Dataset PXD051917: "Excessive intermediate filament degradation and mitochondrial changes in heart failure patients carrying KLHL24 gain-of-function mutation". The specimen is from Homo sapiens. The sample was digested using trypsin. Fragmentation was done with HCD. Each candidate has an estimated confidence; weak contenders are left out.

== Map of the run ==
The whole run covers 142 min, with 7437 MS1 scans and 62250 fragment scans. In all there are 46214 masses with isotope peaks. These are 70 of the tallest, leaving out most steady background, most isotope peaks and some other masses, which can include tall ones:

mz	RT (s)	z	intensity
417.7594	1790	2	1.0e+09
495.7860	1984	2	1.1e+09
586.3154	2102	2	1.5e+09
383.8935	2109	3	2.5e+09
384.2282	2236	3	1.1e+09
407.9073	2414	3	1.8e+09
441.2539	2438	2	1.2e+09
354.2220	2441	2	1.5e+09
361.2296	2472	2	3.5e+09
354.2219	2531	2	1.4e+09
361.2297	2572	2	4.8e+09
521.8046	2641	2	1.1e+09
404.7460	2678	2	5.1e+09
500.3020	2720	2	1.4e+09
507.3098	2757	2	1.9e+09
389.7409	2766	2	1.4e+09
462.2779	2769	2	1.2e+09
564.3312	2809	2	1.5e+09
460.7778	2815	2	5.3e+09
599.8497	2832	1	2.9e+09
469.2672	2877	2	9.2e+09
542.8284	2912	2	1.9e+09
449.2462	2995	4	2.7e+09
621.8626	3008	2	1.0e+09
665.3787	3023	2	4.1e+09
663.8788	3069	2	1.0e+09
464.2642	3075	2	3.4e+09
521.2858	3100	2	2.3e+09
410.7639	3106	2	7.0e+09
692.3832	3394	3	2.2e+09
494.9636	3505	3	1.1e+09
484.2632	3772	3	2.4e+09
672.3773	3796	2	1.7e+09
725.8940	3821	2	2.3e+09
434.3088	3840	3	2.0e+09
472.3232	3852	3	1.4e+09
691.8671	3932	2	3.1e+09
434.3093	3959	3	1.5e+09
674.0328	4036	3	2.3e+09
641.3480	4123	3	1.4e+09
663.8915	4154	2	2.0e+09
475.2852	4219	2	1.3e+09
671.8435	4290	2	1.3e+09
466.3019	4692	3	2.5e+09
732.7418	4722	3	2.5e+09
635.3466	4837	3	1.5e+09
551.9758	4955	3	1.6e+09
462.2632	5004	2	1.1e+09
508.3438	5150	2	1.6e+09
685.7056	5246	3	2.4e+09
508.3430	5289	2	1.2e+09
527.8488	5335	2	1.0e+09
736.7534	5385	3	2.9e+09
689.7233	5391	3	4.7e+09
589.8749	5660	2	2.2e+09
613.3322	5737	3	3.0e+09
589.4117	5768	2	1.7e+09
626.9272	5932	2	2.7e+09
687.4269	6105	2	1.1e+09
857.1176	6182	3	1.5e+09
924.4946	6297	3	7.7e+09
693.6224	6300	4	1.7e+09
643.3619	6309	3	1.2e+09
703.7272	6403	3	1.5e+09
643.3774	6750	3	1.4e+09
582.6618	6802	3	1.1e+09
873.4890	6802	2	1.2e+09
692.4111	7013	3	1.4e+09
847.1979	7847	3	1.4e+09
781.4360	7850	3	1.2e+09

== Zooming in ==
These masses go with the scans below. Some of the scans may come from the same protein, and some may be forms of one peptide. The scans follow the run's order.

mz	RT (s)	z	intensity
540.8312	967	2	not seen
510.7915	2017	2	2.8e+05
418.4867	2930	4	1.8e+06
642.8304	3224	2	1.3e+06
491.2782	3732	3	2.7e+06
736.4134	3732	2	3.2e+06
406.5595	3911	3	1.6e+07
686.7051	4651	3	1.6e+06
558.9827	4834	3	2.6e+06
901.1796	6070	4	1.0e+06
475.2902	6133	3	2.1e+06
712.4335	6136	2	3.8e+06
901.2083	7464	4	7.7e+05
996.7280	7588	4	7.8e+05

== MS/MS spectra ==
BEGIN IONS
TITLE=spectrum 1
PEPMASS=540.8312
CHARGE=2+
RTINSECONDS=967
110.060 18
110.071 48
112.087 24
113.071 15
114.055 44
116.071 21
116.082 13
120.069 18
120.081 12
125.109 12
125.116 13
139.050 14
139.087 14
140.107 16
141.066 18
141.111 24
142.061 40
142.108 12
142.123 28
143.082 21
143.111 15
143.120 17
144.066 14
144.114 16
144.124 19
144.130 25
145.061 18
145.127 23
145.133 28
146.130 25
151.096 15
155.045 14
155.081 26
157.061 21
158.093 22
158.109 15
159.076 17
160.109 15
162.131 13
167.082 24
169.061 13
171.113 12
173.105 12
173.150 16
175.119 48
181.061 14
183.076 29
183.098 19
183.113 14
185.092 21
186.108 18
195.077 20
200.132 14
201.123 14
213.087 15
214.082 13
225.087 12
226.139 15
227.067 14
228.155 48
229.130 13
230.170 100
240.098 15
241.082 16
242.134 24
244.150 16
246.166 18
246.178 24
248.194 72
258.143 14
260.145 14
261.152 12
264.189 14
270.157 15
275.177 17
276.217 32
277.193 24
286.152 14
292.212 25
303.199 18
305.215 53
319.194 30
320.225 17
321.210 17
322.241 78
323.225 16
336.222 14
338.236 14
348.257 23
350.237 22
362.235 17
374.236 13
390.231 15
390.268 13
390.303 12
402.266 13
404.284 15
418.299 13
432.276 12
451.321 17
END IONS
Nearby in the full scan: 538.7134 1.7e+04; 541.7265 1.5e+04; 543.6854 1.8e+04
Explained peaks: -
Ranked matches: no peptide assigned

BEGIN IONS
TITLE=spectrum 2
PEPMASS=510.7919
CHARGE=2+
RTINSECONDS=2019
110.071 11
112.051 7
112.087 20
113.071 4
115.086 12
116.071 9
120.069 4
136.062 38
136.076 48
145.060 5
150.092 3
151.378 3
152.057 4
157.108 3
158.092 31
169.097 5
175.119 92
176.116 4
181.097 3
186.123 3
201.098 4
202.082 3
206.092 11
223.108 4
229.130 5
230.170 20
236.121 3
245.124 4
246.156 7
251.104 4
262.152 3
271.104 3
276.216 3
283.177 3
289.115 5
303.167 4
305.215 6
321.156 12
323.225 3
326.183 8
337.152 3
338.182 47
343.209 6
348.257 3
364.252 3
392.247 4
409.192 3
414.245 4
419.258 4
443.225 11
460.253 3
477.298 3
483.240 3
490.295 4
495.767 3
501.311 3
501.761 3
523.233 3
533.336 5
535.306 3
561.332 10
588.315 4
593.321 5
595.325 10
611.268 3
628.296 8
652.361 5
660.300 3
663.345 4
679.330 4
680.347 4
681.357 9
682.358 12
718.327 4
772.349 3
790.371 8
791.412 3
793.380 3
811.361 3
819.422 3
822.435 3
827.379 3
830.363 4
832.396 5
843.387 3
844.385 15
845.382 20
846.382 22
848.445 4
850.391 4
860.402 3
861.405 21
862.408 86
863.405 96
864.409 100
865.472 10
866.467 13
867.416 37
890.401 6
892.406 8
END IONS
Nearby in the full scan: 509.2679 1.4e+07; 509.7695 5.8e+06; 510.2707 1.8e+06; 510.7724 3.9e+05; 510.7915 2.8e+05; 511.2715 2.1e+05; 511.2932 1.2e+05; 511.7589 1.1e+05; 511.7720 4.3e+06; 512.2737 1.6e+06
Explained peaks: y1 (175.119) | y2 (262.152) | y4 (460.253) | y6 (588.315) | b2 (490.295) | b3 (561.332) | y1-18 (157.108) | y1-17 (158.092) | y2-17 (245.124) | y4-17 (443.225) | a3 (533.336) | R-17 immonium (112.087) | whole tag (305.215)
Ranked matches: {"(tmtpro)-QGAPTSR": 0.55, "anything else": 0.45}
Protein: Beta-1,3-N-acetylglucosaminyltransferase radical fringe (RFNG, Q9Y644), if the peptide is right

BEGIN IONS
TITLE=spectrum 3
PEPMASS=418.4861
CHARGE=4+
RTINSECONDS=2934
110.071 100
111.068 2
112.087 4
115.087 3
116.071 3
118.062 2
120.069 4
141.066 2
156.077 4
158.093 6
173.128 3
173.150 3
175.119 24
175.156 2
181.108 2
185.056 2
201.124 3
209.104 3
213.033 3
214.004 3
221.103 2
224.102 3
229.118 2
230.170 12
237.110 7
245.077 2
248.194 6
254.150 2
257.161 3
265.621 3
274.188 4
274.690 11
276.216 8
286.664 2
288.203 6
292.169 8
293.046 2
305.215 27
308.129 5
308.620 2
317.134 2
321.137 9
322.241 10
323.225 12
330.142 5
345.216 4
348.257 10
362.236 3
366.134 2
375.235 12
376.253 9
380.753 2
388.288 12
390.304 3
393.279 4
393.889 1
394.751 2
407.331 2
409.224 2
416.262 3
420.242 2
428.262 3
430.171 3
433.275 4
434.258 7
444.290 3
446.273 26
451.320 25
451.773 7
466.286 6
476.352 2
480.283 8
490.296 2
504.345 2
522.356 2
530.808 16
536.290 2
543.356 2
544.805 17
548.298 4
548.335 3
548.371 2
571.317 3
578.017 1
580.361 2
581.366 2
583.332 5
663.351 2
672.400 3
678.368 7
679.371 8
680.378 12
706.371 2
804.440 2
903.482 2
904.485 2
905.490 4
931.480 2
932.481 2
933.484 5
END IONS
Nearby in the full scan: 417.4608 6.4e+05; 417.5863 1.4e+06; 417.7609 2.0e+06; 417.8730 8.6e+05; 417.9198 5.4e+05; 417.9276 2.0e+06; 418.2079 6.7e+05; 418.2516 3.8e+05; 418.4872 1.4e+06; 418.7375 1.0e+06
Explained peaks: y1 (175.119) | y2 (274.188) | y3 (375.235) | y4 (446.273) | y5 (583.332) | y5(2+) (292.169) | b3(2+) (345.216) | b4(2+) (394.751) | b5(2+) (451.773) | b6(2+) (480.283) | b7(2+) (544.805) | b8(3+) (409.224) | y1-17 (158.093) | y2-17 (257.161) | y4-18 (428.262) | b2-17 (543.356) | b3-17 (672.400) | b7-17(2+) (536.290) | H immonium (110.071) | R-17 immonium (112.087) | whole tag (305.215)
Ranked matches: {"(tmtpro)-RVEVNGEHATVR": 0.99}
Protein: Tubulin-specific chaperone E (TBCE, Q15813)

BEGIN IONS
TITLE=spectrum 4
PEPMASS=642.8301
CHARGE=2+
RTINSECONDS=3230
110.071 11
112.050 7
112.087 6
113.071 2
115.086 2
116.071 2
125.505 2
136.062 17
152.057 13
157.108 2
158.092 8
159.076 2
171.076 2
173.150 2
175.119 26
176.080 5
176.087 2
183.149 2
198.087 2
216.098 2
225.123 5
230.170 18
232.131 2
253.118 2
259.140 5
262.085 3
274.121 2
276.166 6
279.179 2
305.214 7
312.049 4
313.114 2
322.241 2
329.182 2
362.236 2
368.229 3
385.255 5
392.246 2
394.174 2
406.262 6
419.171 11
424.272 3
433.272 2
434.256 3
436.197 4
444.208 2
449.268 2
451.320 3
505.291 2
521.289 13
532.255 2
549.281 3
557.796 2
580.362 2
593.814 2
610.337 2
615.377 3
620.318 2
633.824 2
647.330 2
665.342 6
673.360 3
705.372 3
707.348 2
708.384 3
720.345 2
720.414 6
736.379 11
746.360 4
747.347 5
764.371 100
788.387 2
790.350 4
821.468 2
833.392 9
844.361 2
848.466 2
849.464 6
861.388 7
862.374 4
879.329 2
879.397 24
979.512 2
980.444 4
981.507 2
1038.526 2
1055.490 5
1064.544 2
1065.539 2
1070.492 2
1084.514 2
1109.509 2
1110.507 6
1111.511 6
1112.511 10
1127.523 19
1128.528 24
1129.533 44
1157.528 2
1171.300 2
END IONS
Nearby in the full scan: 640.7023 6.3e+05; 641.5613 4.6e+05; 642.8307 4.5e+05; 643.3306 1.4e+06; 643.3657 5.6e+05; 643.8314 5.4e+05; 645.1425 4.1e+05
Explained peaks: y1 (175.119) | y2 (276.166) | y3 (436.197) | y4 (549.281) | y5 (620.318) | y6 (707.348) | y7 (764.371) | y8 (879.397) | b1 (406.262) | b2 (521.289) | b4 (665.342) | b5 (736.379) | b6 (849.464) | y1-18 (157.108) | y1-17 (158.092) | y2-17 (259.140) | y3-17 (419.171) | y4-17 (532.255) | y7-18 (746.360) | y7-17 (747.347) | y8-18 (861.388) | y8-17 (862.374) | b4-18 (647.330) | a5 (708.384) | a6 (821.468) | p-18(2+) (633.824) | int(SA) (159.076) | int(GSA-18) (198.087) | int(GSA) (216.098) | int(C(cam)T) (262.085) | int(LC(cam)) (274.121) | int(GSAL) (329.182) | R-17 immonium (112.087) | whole tag (305.214)
Ranked matches: {"(tmtpro)-TN(deam)GSALC(cam)TR": 0.99}
Protein: Protein flightless-1 homolog (FLII, Q13045)

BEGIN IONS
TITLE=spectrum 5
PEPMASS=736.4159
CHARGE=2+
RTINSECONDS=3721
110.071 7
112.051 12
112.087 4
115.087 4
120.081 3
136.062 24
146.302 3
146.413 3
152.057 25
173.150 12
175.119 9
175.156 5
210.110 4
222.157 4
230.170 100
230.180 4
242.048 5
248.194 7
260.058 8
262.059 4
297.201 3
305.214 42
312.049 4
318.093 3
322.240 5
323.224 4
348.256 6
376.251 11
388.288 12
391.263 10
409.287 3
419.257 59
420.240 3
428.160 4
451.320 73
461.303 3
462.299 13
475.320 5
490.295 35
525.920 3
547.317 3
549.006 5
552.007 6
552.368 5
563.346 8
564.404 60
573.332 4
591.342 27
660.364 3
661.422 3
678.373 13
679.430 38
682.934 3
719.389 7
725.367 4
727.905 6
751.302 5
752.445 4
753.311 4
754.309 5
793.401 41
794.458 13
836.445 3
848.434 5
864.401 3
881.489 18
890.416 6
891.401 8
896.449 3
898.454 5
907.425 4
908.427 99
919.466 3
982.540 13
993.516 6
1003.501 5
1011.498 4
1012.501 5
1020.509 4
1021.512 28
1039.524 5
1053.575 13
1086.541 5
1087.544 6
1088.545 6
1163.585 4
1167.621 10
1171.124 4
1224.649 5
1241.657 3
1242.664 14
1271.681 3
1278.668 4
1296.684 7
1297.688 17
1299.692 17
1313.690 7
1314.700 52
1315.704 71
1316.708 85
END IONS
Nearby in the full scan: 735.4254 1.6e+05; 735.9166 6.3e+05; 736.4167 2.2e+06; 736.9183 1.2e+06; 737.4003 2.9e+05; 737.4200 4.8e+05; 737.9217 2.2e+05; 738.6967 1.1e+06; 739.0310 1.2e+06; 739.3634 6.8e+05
Explained peaks: y1 (451.320) | y2 (564.404) | y3 (679.430) | y4 (794.458) | y5 (881.489) | y6 (982.540) | y7 (1053.575) | b1 (419.257) | b2 (490.295) | b3 (591.342) | b4 (678.373) | b5 (793.401) | b6 (908.427) | b7 (1021.512) | y3-18 (661.422) | b3-18 (573.332) | b4-18 (660.364) | b6-18 (890.416) | b6-17 (891.401) | b7-18 (1003.501) | a1 (391.263) | a2 (462.299) | a3 (563.346) | a7 (993.516) | p-17(2+) (727.905) | int(SDD) (318.093) | whole tag (305.214)
Ranked matches: {"(tmtpro)-NATSDDIK(tmtpro)": 0.99}
Protein: DnaJ homolog subfamily C member 5 (DNAJC5, Q9H3Z4)

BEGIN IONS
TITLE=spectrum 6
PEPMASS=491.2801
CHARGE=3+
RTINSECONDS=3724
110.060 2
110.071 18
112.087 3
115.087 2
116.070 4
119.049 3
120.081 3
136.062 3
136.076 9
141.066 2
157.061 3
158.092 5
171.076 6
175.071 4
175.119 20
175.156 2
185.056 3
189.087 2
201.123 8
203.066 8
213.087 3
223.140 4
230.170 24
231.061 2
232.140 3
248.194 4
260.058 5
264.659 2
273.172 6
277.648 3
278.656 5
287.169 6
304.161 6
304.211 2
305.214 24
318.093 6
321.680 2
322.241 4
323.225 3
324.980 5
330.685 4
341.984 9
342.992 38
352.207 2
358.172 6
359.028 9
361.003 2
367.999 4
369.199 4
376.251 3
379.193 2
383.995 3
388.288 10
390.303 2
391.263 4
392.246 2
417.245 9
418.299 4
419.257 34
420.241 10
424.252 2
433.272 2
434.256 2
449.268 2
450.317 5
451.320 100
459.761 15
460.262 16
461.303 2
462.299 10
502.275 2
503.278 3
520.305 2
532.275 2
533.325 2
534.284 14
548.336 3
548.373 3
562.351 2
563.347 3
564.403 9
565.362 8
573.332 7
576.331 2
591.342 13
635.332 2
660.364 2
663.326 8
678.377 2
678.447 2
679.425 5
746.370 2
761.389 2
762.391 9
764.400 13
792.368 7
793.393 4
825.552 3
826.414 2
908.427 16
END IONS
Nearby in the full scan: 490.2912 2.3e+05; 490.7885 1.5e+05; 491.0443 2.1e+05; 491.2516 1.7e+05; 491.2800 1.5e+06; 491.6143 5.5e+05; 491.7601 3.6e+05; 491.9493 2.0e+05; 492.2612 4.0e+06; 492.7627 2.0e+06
Same neutral mass as scan 5, in a different charge state and at about the same time. Recurring here: that scan's b1, b3, b4, b5, b6, y1, y2 and y3.
Explained peaks: y1 (451.320) | y2 (564.403) | y3 (679.425) | b1 (419.257) | b3 (591.342) | b4 (678.377) | b5 (793.393) | b6 (908.427) | b3-18 (573.332) | b4-18 (660.364) | a1 (391.263) | a2 (462.299) | a3 (563.347) | int(SDD) (318.093) | whole tag (305.214)
Ranked matches: {"(tmtpro)-NATSDDIK(tmtpro)": 0.98}
Protein: DnaJ homolog subfamily C member 5 (DNAJC5, Q9H3Z4)

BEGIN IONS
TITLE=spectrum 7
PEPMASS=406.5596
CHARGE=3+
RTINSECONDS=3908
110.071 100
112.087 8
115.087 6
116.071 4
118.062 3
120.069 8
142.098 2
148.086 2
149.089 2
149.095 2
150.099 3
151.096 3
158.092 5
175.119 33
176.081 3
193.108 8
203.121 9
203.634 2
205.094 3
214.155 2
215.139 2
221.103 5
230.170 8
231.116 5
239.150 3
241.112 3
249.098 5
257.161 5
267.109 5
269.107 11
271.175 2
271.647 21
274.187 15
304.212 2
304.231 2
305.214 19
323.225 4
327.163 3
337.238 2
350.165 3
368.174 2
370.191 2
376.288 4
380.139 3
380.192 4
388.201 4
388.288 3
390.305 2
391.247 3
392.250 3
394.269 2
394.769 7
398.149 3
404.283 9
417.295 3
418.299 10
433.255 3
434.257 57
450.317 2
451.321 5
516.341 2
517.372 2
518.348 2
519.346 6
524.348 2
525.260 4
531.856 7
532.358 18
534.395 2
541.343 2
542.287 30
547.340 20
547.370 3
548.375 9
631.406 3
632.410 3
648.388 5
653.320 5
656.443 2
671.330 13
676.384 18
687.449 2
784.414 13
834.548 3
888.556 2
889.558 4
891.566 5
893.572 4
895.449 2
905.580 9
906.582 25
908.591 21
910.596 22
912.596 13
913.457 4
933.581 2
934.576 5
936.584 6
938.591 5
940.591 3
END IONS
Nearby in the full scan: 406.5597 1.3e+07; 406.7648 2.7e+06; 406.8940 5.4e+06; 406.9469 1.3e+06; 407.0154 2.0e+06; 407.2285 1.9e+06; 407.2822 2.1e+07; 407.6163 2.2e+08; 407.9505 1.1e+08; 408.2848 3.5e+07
Explained peaks: y1 (175.119) | y2 (274.187) | y4 (542.287) | y4(2+) (271.647) | y5 (671.330) | y6 (784.414) | b1 (434.257) | b2 (547.340) | b3 (676.384) | y1-17 (158.092) | y2-17 (257.161) | y3-17 (388.201) | y4-17 (525.260) | y5-18 (653.320) | y5-18(2+) (327.163) | a2 (519.346) | a3 (648.388) | int(MV-28) (203.121) | int(MV) (231.116) | int(HM-28) (241.112) | int(EH-18) (249.098) | int(EH) (267.109) | int(HM) (269.107) | int(HMV) (368.174) | int(EHM-18) (380.139) | int(LEH) (380.192) | int(EHM) (398.149) | H immonium (110.071) | R-17 immonium (112.087) | whole tag (305.214)
Ranked matches: {"(tmtpro)-ELEHMVR": 0.99}
Protein: D-aminoacyl-tRNA deacylase 1 (DTD1, Q8TEA8)

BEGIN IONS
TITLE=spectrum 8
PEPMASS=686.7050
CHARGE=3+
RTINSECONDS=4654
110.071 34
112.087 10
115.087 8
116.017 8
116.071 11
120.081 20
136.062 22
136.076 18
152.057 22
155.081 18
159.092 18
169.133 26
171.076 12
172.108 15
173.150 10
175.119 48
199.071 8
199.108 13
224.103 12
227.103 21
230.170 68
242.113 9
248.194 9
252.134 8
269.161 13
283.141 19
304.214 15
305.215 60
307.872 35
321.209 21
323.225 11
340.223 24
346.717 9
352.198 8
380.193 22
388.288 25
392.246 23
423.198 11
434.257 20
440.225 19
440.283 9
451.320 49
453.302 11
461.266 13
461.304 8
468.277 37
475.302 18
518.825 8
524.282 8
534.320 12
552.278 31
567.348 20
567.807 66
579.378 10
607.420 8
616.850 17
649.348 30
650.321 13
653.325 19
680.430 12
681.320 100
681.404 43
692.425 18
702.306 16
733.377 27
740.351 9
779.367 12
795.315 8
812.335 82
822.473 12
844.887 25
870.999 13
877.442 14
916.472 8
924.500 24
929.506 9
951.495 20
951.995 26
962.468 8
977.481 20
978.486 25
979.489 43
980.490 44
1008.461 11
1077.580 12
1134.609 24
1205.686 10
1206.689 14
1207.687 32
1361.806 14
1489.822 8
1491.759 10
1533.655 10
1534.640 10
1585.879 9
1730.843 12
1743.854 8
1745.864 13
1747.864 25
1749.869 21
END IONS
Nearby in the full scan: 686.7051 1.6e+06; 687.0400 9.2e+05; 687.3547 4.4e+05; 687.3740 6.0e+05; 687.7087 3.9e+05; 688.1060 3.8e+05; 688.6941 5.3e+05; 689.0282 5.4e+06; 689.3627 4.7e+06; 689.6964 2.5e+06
Explained peaks: y1 (451.320) | y2 (607.420) | y2(2+) (304.214) | y6 (1077.580) | y7 (1134.609) | y7(2+) (567.807) | y10 (1491.759) | b1 (468.277) | b2 (567.348) | b3 (680.430) | b5 (924.500) | a1 (440.283) | R-17 immonium (112.087) | Y immonium (136.076) | whole tag (305.215)
Ranked matches: {"(tmtpro)-YVLEDGPEEDRK(tmtpro)": 0.99}
Protein: Tubulin-specific chaperone E (TBCE, Q15813)

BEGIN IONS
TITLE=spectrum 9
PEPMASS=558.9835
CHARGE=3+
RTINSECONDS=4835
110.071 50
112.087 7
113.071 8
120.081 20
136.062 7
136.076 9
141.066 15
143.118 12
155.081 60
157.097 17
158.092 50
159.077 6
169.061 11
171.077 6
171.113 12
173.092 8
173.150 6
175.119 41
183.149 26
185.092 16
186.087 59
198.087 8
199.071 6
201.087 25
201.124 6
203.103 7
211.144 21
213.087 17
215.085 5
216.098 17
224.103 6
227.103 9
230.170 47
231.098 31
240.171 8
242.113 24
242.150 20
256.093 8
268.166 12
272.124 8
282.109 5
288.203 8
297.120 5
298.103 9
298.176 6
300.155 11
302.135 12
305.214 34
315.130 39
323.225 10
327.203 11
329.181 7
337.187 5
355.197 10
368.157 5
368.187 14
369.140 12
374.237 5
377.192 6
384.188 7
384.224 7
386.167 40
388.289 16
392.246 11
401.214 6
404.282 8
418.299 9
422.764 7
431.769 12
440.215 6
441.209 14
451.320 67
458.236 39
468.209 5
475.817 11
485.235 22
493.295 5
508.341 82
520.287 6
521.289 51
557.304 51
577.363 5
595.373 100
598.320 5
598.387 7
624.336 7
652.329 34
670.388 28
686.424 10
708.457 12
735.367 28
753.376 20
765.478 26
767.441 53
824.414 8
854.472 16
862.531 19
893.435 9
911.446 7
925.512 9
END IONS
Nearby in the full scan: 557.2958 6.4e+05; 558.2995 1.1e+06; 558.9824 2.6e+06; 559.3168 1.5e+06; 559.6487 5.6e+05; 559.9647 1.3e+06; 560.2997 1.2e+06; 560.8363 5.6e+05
Explained peaks: y1 (451.320) | y2 (508.341) | y3 (595.373) | y4 (708.457) | y5 (765.478) | y6 (862.531) | y6(2+) (431.769) | b2 (186.087) | b3 (315.130) | b4 (386.167) | b5 (485.235) | b6 (598.320) | y3-18 (577.363) | y5-18(2+) (374.237) | y6-18(2+) (422.764) | b2-17 (169.061) | b3-18 (297.120) | b3-17 (298.103) | b4-18 (368.157) | b4-17 (369.140) | b5-17 (468.209) | b9-17 (893.435) | a2 (158.092) | int(SPG-18) (224.103) | int(SPG) (242.113) | int(PGL) (268.166) | int(AEA) (272.124) | int(EAV) (300.155) | int(LQS) (329.181) | int(SPGL) (355.197) | whole tag (305.214)
Ranked matches: {"NAEAVLQSPGLSGK(tmtpro)": 0.99}
Protein: Protein flightless-1 homolog (FLII, Q13045)

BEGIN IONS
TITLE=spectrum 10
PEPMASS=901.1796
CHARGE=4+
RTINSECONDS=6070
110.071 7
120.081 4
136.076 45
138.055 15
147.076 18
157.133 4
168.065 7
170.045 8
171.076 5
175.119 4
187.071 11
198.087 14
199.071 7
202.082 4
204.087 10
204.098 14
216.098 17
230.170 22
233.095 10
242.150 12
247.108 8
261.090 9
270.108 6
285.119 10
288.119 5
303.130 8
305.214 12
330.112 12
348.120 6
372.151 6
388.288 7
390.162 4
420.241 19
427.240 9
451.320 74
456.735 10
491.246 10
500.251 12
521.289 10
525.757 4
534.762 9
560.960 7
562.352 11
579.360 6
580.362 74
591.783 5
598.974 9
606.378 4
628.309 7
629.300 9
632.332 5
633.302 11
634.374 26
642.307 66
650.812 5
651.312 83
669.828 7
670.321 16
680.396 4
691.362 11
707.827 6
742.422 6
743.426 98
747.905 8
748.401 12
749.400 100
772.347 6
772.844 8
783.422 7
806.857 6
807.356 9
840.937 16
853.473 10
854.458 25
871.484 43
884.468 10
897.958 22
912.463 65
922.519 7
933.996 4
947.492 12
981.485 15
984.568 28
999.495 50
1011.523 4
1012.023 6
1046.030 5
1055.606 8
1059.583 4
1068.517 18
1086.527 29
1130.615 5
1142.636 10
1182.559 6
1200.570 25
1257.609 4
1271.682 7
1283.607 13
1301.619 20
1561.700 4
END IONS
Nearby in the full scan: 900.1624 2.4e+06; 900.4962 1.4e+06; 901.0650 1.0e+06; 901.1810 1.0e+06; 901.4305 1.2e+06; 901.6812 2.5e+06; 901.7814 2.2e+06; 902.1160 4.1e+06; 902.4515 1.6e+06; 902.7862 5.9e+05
Explained peaks: y1 (147.076) | y2 (204.098) | b1 (420.241) | b3 (680.396) | b5 (922.519) | b6 (1059.583) | b7 (1130.615) | b9(2+) (691.362) | b10(2+) (747.905) | b11(2+) (783.422) | b12(2+) (840.937) | b12(3+) (560.960) | b13(2+) (897.958) | b13(3+) (598.974) | b14(2+) (947.492) | b15(2+) (1011.523) | y2-17 (187.071) | y4-17 (372.151) | b6-18(2+) (521.289) | b16-18(2+) (1046.030) | H immonium (110.071) | F immonium (120.081) | whole tag (305.214) | b10(2+) 13C (748.401) | b15(2+) 13C (1012.023)
Ranked matches: {"(tmtpro)-DLFLEHAHNLADNVQSISTENTTADGDNAGQ": 0.90}
Protein: CCAAT/enhancer-binding protein gamma (CEBPG, P53567)

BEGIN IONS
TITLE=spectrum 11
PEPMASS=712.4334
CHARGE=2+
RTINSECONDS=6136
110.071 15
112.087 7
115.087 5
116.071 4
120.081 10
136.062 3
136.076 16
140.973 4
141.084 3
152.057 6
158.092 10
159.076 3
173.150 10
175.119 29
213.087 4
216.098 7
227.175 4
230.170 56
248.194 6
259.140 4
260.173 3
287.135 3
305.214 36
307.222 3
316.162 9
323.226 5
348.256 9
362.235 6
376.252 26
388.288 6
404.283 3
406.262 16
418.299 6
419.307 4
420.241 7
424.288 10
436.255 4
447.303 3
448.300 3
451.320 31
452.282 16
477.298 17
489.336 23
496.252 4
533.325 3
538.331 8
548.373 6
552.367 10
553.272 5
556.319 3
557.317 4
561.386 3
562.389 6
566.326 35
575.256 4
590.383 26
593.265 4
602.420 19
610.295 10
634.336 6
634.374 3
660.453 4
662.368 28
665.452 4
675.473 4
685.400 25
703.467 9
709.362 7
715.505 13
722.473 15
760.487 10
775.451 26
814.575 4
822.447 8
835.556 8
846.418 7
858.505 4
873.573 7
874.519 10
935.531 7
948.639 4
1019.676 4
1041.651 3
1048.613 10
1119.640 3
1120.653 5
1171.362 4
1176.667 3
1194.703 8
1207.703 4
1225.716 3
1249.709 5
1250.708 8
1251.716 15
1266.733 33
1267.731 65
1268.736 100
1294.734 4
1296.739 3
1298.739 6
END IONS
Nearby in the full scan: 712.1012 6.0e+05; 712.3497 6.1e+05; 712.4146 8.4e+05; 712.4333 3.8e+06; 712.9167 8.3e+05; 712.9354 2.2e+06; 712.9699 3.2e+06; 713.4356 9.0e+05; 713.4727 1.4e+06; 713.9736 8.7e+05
Explained peaks: y1 (175.119) | y4 (496.252) | y5 (553.272) | y6 (610.295) | y7 (709.362) | y8 (822.447) | y9 (935.531) | y10 (1048.613) | b1 (376.252) | b2 (489.336) | b3 (602.420) | b4 (715.505) | b5 (814.575) | y1-17 (158.092) | y2-17 (259.140) | y3-17 (316.162) | y6-17 (593.265) | a1 (348.256) | R-17 immonium (112.087) | Y immonium (136.076) | whole tag (305.214)
Ranked matches: {"(tmtpro)-ALILVGGYGTR": 0.99}
Protein: Mannose-1-phosphate guanylyltransferase catalytic subunit beta (GMPPB, Q9Y5P6)

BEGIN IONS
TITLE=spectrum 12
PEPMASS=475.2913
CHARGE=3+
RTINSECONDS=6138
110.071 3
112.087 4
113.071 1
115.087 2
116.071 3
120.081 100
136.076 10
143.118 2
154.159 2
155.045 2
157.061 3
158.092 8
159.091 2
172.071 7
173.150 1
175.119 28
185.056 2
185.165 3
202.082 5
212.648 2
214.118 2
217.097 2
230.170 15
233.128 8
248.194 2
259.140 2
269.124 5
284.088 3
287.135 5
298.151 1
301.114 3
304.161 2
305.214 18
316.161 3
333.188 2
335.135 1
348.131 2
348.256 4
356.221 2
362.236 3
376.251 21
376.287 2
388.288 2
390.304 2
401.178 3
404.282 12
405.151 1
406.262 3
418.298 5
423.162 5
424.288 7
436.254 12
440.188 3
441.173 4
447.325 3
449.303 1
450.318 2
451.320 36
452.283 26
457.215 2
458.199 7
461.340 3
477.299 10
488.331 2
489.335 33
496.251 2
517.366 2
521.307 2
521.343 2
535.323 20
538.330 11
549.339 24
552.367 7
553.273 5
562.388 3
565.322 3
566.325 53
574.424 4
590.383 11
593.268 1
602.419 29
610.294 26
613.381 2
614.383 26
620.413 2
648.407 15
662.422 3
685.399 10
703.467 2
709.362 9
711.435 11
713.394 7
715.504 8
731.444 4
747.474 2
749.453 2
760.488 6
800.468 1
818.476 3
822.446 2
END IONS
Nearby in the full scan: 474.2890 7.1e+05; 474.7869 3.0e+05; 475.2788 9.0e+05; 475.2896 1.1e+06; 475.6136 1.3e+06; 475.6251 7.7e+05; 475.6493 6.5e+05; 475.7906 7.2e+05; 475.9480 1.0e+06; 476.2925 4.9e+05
Same neutral mass as scan 11, at another charge and at about the same time. Recurring here: that scan's b3, b4, y1, y4, y5, y6, y7 and y8.
Explained peaks: y1 (175.119) | y3 (333.188) | y4 (496.251) | y5 (553.273) | y6 (610.294) | y7 (709.362) | y8 (822.446) | b1 (376.251) | b2 (489.335) | b3 (602.419) | b4 (715.504) | y1-17 (158.092) | y2-17 (259.140) | y3-17 (316.161) | y6-17 (593.268) | a1 (348.256) | a2 (461.340) | a3 (574.424) | int(VGG) (214.118) | int(GGYG) (335.135) | R-17 immonium (112.087) | Y immonium (136.076) | whole tag (305.214)
Ranked matches: {"(tmtpro)-ALILVGGYGTR": 0.99}
Protein: Mannose-1-phosphate guanylyltransferase catalytic subunit beta (GMPPB, Q9Y5P6)

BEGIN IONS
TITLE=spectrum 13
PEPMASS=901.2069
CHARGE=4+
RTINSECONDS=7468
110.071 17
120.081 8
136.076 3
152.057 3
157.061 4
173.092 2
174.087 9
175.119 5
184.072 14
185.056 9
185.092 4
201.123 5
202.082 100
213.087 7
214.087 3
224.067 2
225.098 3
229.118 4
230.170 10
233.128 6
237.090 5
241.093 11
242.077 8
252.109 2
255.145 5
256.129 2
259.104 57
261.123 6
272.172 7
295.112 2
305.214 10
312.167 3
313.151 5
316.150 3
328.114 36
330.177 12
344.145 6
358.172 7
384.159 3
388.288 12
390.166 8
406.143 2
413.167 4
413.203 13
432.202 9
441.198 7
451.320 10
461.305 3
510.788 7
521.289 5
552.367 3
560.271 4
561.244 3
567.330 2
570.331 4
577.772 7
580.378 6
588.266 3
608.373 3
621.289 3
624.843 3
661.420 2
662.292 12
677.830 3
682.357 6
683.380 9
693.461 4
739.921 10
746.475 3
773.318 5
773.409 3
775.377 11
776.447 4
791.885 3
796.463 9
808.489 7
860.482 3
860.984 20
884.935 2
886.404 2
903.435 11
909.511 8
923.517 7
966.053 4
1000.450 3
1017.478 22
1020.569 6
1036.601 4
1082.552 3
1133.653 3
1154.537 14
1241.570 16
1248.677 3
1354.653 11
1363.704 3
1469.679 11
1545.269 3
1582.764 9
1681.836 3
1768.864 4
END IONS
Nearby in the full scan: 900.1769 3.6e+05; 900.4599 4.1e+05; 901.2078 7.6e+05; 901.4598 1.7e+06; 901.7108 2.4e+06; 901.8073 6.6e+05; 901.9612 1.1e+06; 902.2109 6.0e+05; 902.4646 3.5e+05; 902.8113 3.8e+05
Explained peaks: y1 (175.119) | y2 (272.172) | y3 (432.202) | y4 (561.244) | y5 (662.292) | y6 (775.377) | y7 (903.435) | y8 (1017.478) | y9 (1154.537) | y9(2+) (577.772) | y10 (1241.570) | y10(2+) (621.289) | y11 (1354.653) | y11(2+) (677.830) | y12 (1469.679) | y13 (1582.764) | y13(2+) (791.885) | y14 (1681.836) | y15 (1768.864) | y15(2+) (884.935) | b2 (202.082) | b3 (259.104) | b4 (358.172) | y2-17 (255.145) | y7-17 (886.404) | y8-17 (1000.450) | b2-18 (184.072) | b2-17 (185.056) | b3-18 (241.093) | b3-17 (242.077) | a2 (174.087) | a4 (330.177) | int(PD-28) (185.092) | int(LS) (201.123) | int(PD) (213.087) | int(SH) (225.098) | int(DI) (229.118) | int(HN) (252.109) | int(DLS) (316.150) | int(PDD) (328.114) | int(DDI) (344.145) | int(PDDI) (441.198) | int(FK(tmtpro)) (580.378) | int(PDDIF) (588.266) | int(K(tmtpro)LD) (661.420) | int(IFK(tmtpro)) (693.461) | int(K(tmtpro)LDD) (776.447) | int(DIFK(tmtpro)) (808.489) | int(PDDIFK(tmtpro)) (1020.569) | H immonium (110.071) | F immonium (120.081) | whole tag (305.214)
Ranked matches: {"NSGVPDDIFK(tmtpro)LDDLSVLDLSHNQLTEC(cam)PR": 0.99}
Protein: Protein flightless-1 homolog (FLII, Q13045)

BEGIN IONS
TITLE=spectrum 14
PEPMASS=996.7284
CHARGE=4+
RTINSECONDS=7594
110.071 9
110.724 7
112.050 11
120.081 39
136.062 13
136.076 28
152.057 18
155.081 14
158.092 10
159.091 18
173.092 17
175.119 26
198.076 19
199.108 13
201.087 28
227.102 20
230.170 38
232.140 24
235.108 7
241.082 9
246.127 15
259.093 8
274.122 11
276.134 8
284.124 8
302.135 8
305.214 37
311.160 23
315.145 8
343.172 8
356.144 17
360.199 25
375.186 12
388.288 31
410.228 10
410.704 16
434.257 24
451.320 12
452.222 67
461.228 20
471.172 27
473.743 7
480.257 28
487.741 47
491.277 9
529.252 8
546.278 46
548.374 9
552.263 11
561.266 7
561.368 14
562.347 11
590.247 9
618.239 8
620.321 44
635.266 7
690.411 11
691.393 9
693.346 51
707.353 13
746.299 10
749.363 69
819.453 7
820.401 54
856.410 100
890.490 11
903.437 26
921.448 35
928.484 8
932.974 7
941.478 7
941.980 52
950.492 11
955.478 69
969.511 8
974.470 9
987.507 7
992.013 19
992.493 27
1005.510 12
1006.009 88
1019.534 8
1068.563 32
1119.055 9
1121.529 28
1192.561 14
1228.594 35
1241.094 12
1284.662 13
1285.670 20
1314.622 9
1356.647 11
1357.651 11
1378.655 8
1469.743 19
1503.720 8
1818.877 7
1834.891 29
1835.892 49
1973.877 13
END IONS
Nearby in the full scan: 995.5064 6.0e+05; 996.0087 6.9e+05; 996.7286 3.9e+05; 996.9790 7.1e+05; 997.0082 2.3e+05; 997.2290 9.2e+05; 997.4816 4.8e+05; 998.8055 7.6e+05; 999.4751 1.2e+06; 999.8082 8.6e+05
Explained peaks: y1 (175.119) | y2 (232.140) | y3 (360.199) | y4 (546.278) | y5 (693.346) | y6 (856.410) | y7 (955.478) | y8 (1068.563) | y9 (1228.594) | y10 (1356.647) | y11 (1503.720) | y15 (1973.877) | b1 (434.257) | b2 (491.277) | b3 (620.321) | b4 (749.363) | b5 (820.401) | b6 (921.448) | b7 (992.493) | b8 (1121.529) | b9 (1192.561) | b12(2+) (941.980) | b13(2+) (1006.009) | b15(2+) (1119.055) | b17(2+) (1241.094) | b18(2+) (1314.622) | b19(2+) (1378.655) | y1-17 (158.092) | y3-17 (343.172) | y4-17 (529.252) | b6-18 (903.437) | b7-18 (974.470) | b12-18(2+) (932.974) | int(AT-18) (155.081) | int(AT) (173.092) | int(PE-28) (199.108) | int(EA) (201.087) | int(PE) (227.102) | int(EE-18) (241.082) | int(C(cam)I-28) (246.127) | int(EE) (259.093) | int(C(cam)I) (274.122) | int(FQ) (276.134) | int(EAT-18) (284.124) | int(EAT) (302.135) | int(WQ) (315.145) | int(PEE) (356.144) | int(PEED) (471.172) | int(K(tmtpro)Q) (561.368) | int(PEEDF) (618.239) | int(EK(tmtpro)Q) (690.411) | int(EEK(tmtpro)) (691.393) | int(PEEDFQ) (746.299) | int(EEK(tmtpro)Q) (819.453) | F immonium (120.081) | Y immonium (136.076) | W immonium (159.091) | whole tag (305.214) | y10 13C (1357.651)
Ranked matches: {"(tmtpro)-EGEEATAEAEEK(tmtpro)QPEEDFQC(cam)IVYFWQGR": 0.99}
Protein: Protein flightless-1 homolog (FLII, Q13045)

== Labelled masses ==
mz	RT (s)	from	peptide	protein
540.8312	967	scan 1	unknown	-
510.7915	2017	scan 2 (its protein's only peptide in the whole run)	(tmtpro)-QGAPTSR (uncertain)	RFNG, if the peptide is right (rests on one peptide)
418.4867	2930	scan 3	(tmtpro)-RVEVNGEHATVR	TBCE
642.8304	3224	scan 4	(tmtpro)-TN(deam)GSALC(cam)TR	FLII
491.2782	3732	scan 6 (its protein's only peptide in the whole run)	(tmtpro)-NATSDDIK(tmtpro)	DNAJC5 (rests on one peptide)
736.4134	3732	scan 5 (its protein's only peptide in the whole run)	(tmtpro)-NATSDDIK(tmtpro)	DNAJC5 (rests on one peptide)
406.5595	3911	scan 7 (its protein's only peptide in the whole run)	(tmtpro)-ELEHMVR	DTD1 (rests on one peptide)
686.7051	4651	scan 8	(tmtpro)-YVLEDGPEEDRK(tmtpro)	TBCE
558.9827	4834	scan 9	NAEAVLQSPGLSGK(tmtpro)	FLII
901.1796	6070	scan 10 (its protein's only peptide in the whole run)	(tmtpro)-DLFLEHAHNLADNVQSISTENTTADGDNAGQ	CEBPG (rests on one peptide)
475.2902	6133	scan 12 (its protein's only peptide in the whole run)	(tmtpro)-ALILVGGYGTR	GMPPB (rests on one peptide)
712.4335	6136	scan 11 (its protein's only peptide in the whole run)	(tmtpro)-ALILVGGYGTR	GMPPB (rests on one peptide)
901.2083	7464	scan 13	NSGVPDDIFK(tmtpro)LDDLSVLDLSHNQLTEC(cam)PR	FLII
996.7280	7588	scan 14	(tmtpro)-EGEEATAEAEEK(tmtpro)QPEEDFQC(cam)IVYFWQGR	FLII

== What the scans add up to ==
- Scans 3 and 8: 2 peptides of Tubulin-specific chaperone E (TBCE, Q15813). These scans cover residues 13-24 and 89-100 of its 527 residues.
- Scans 4, 9, 13 and 14: 4 peptides of Protein flightless-1 homolog (FLII, Q13045). These scans cover residues 93-121, 849-862, 963-990 and 1061-1069 of its 1269 residues.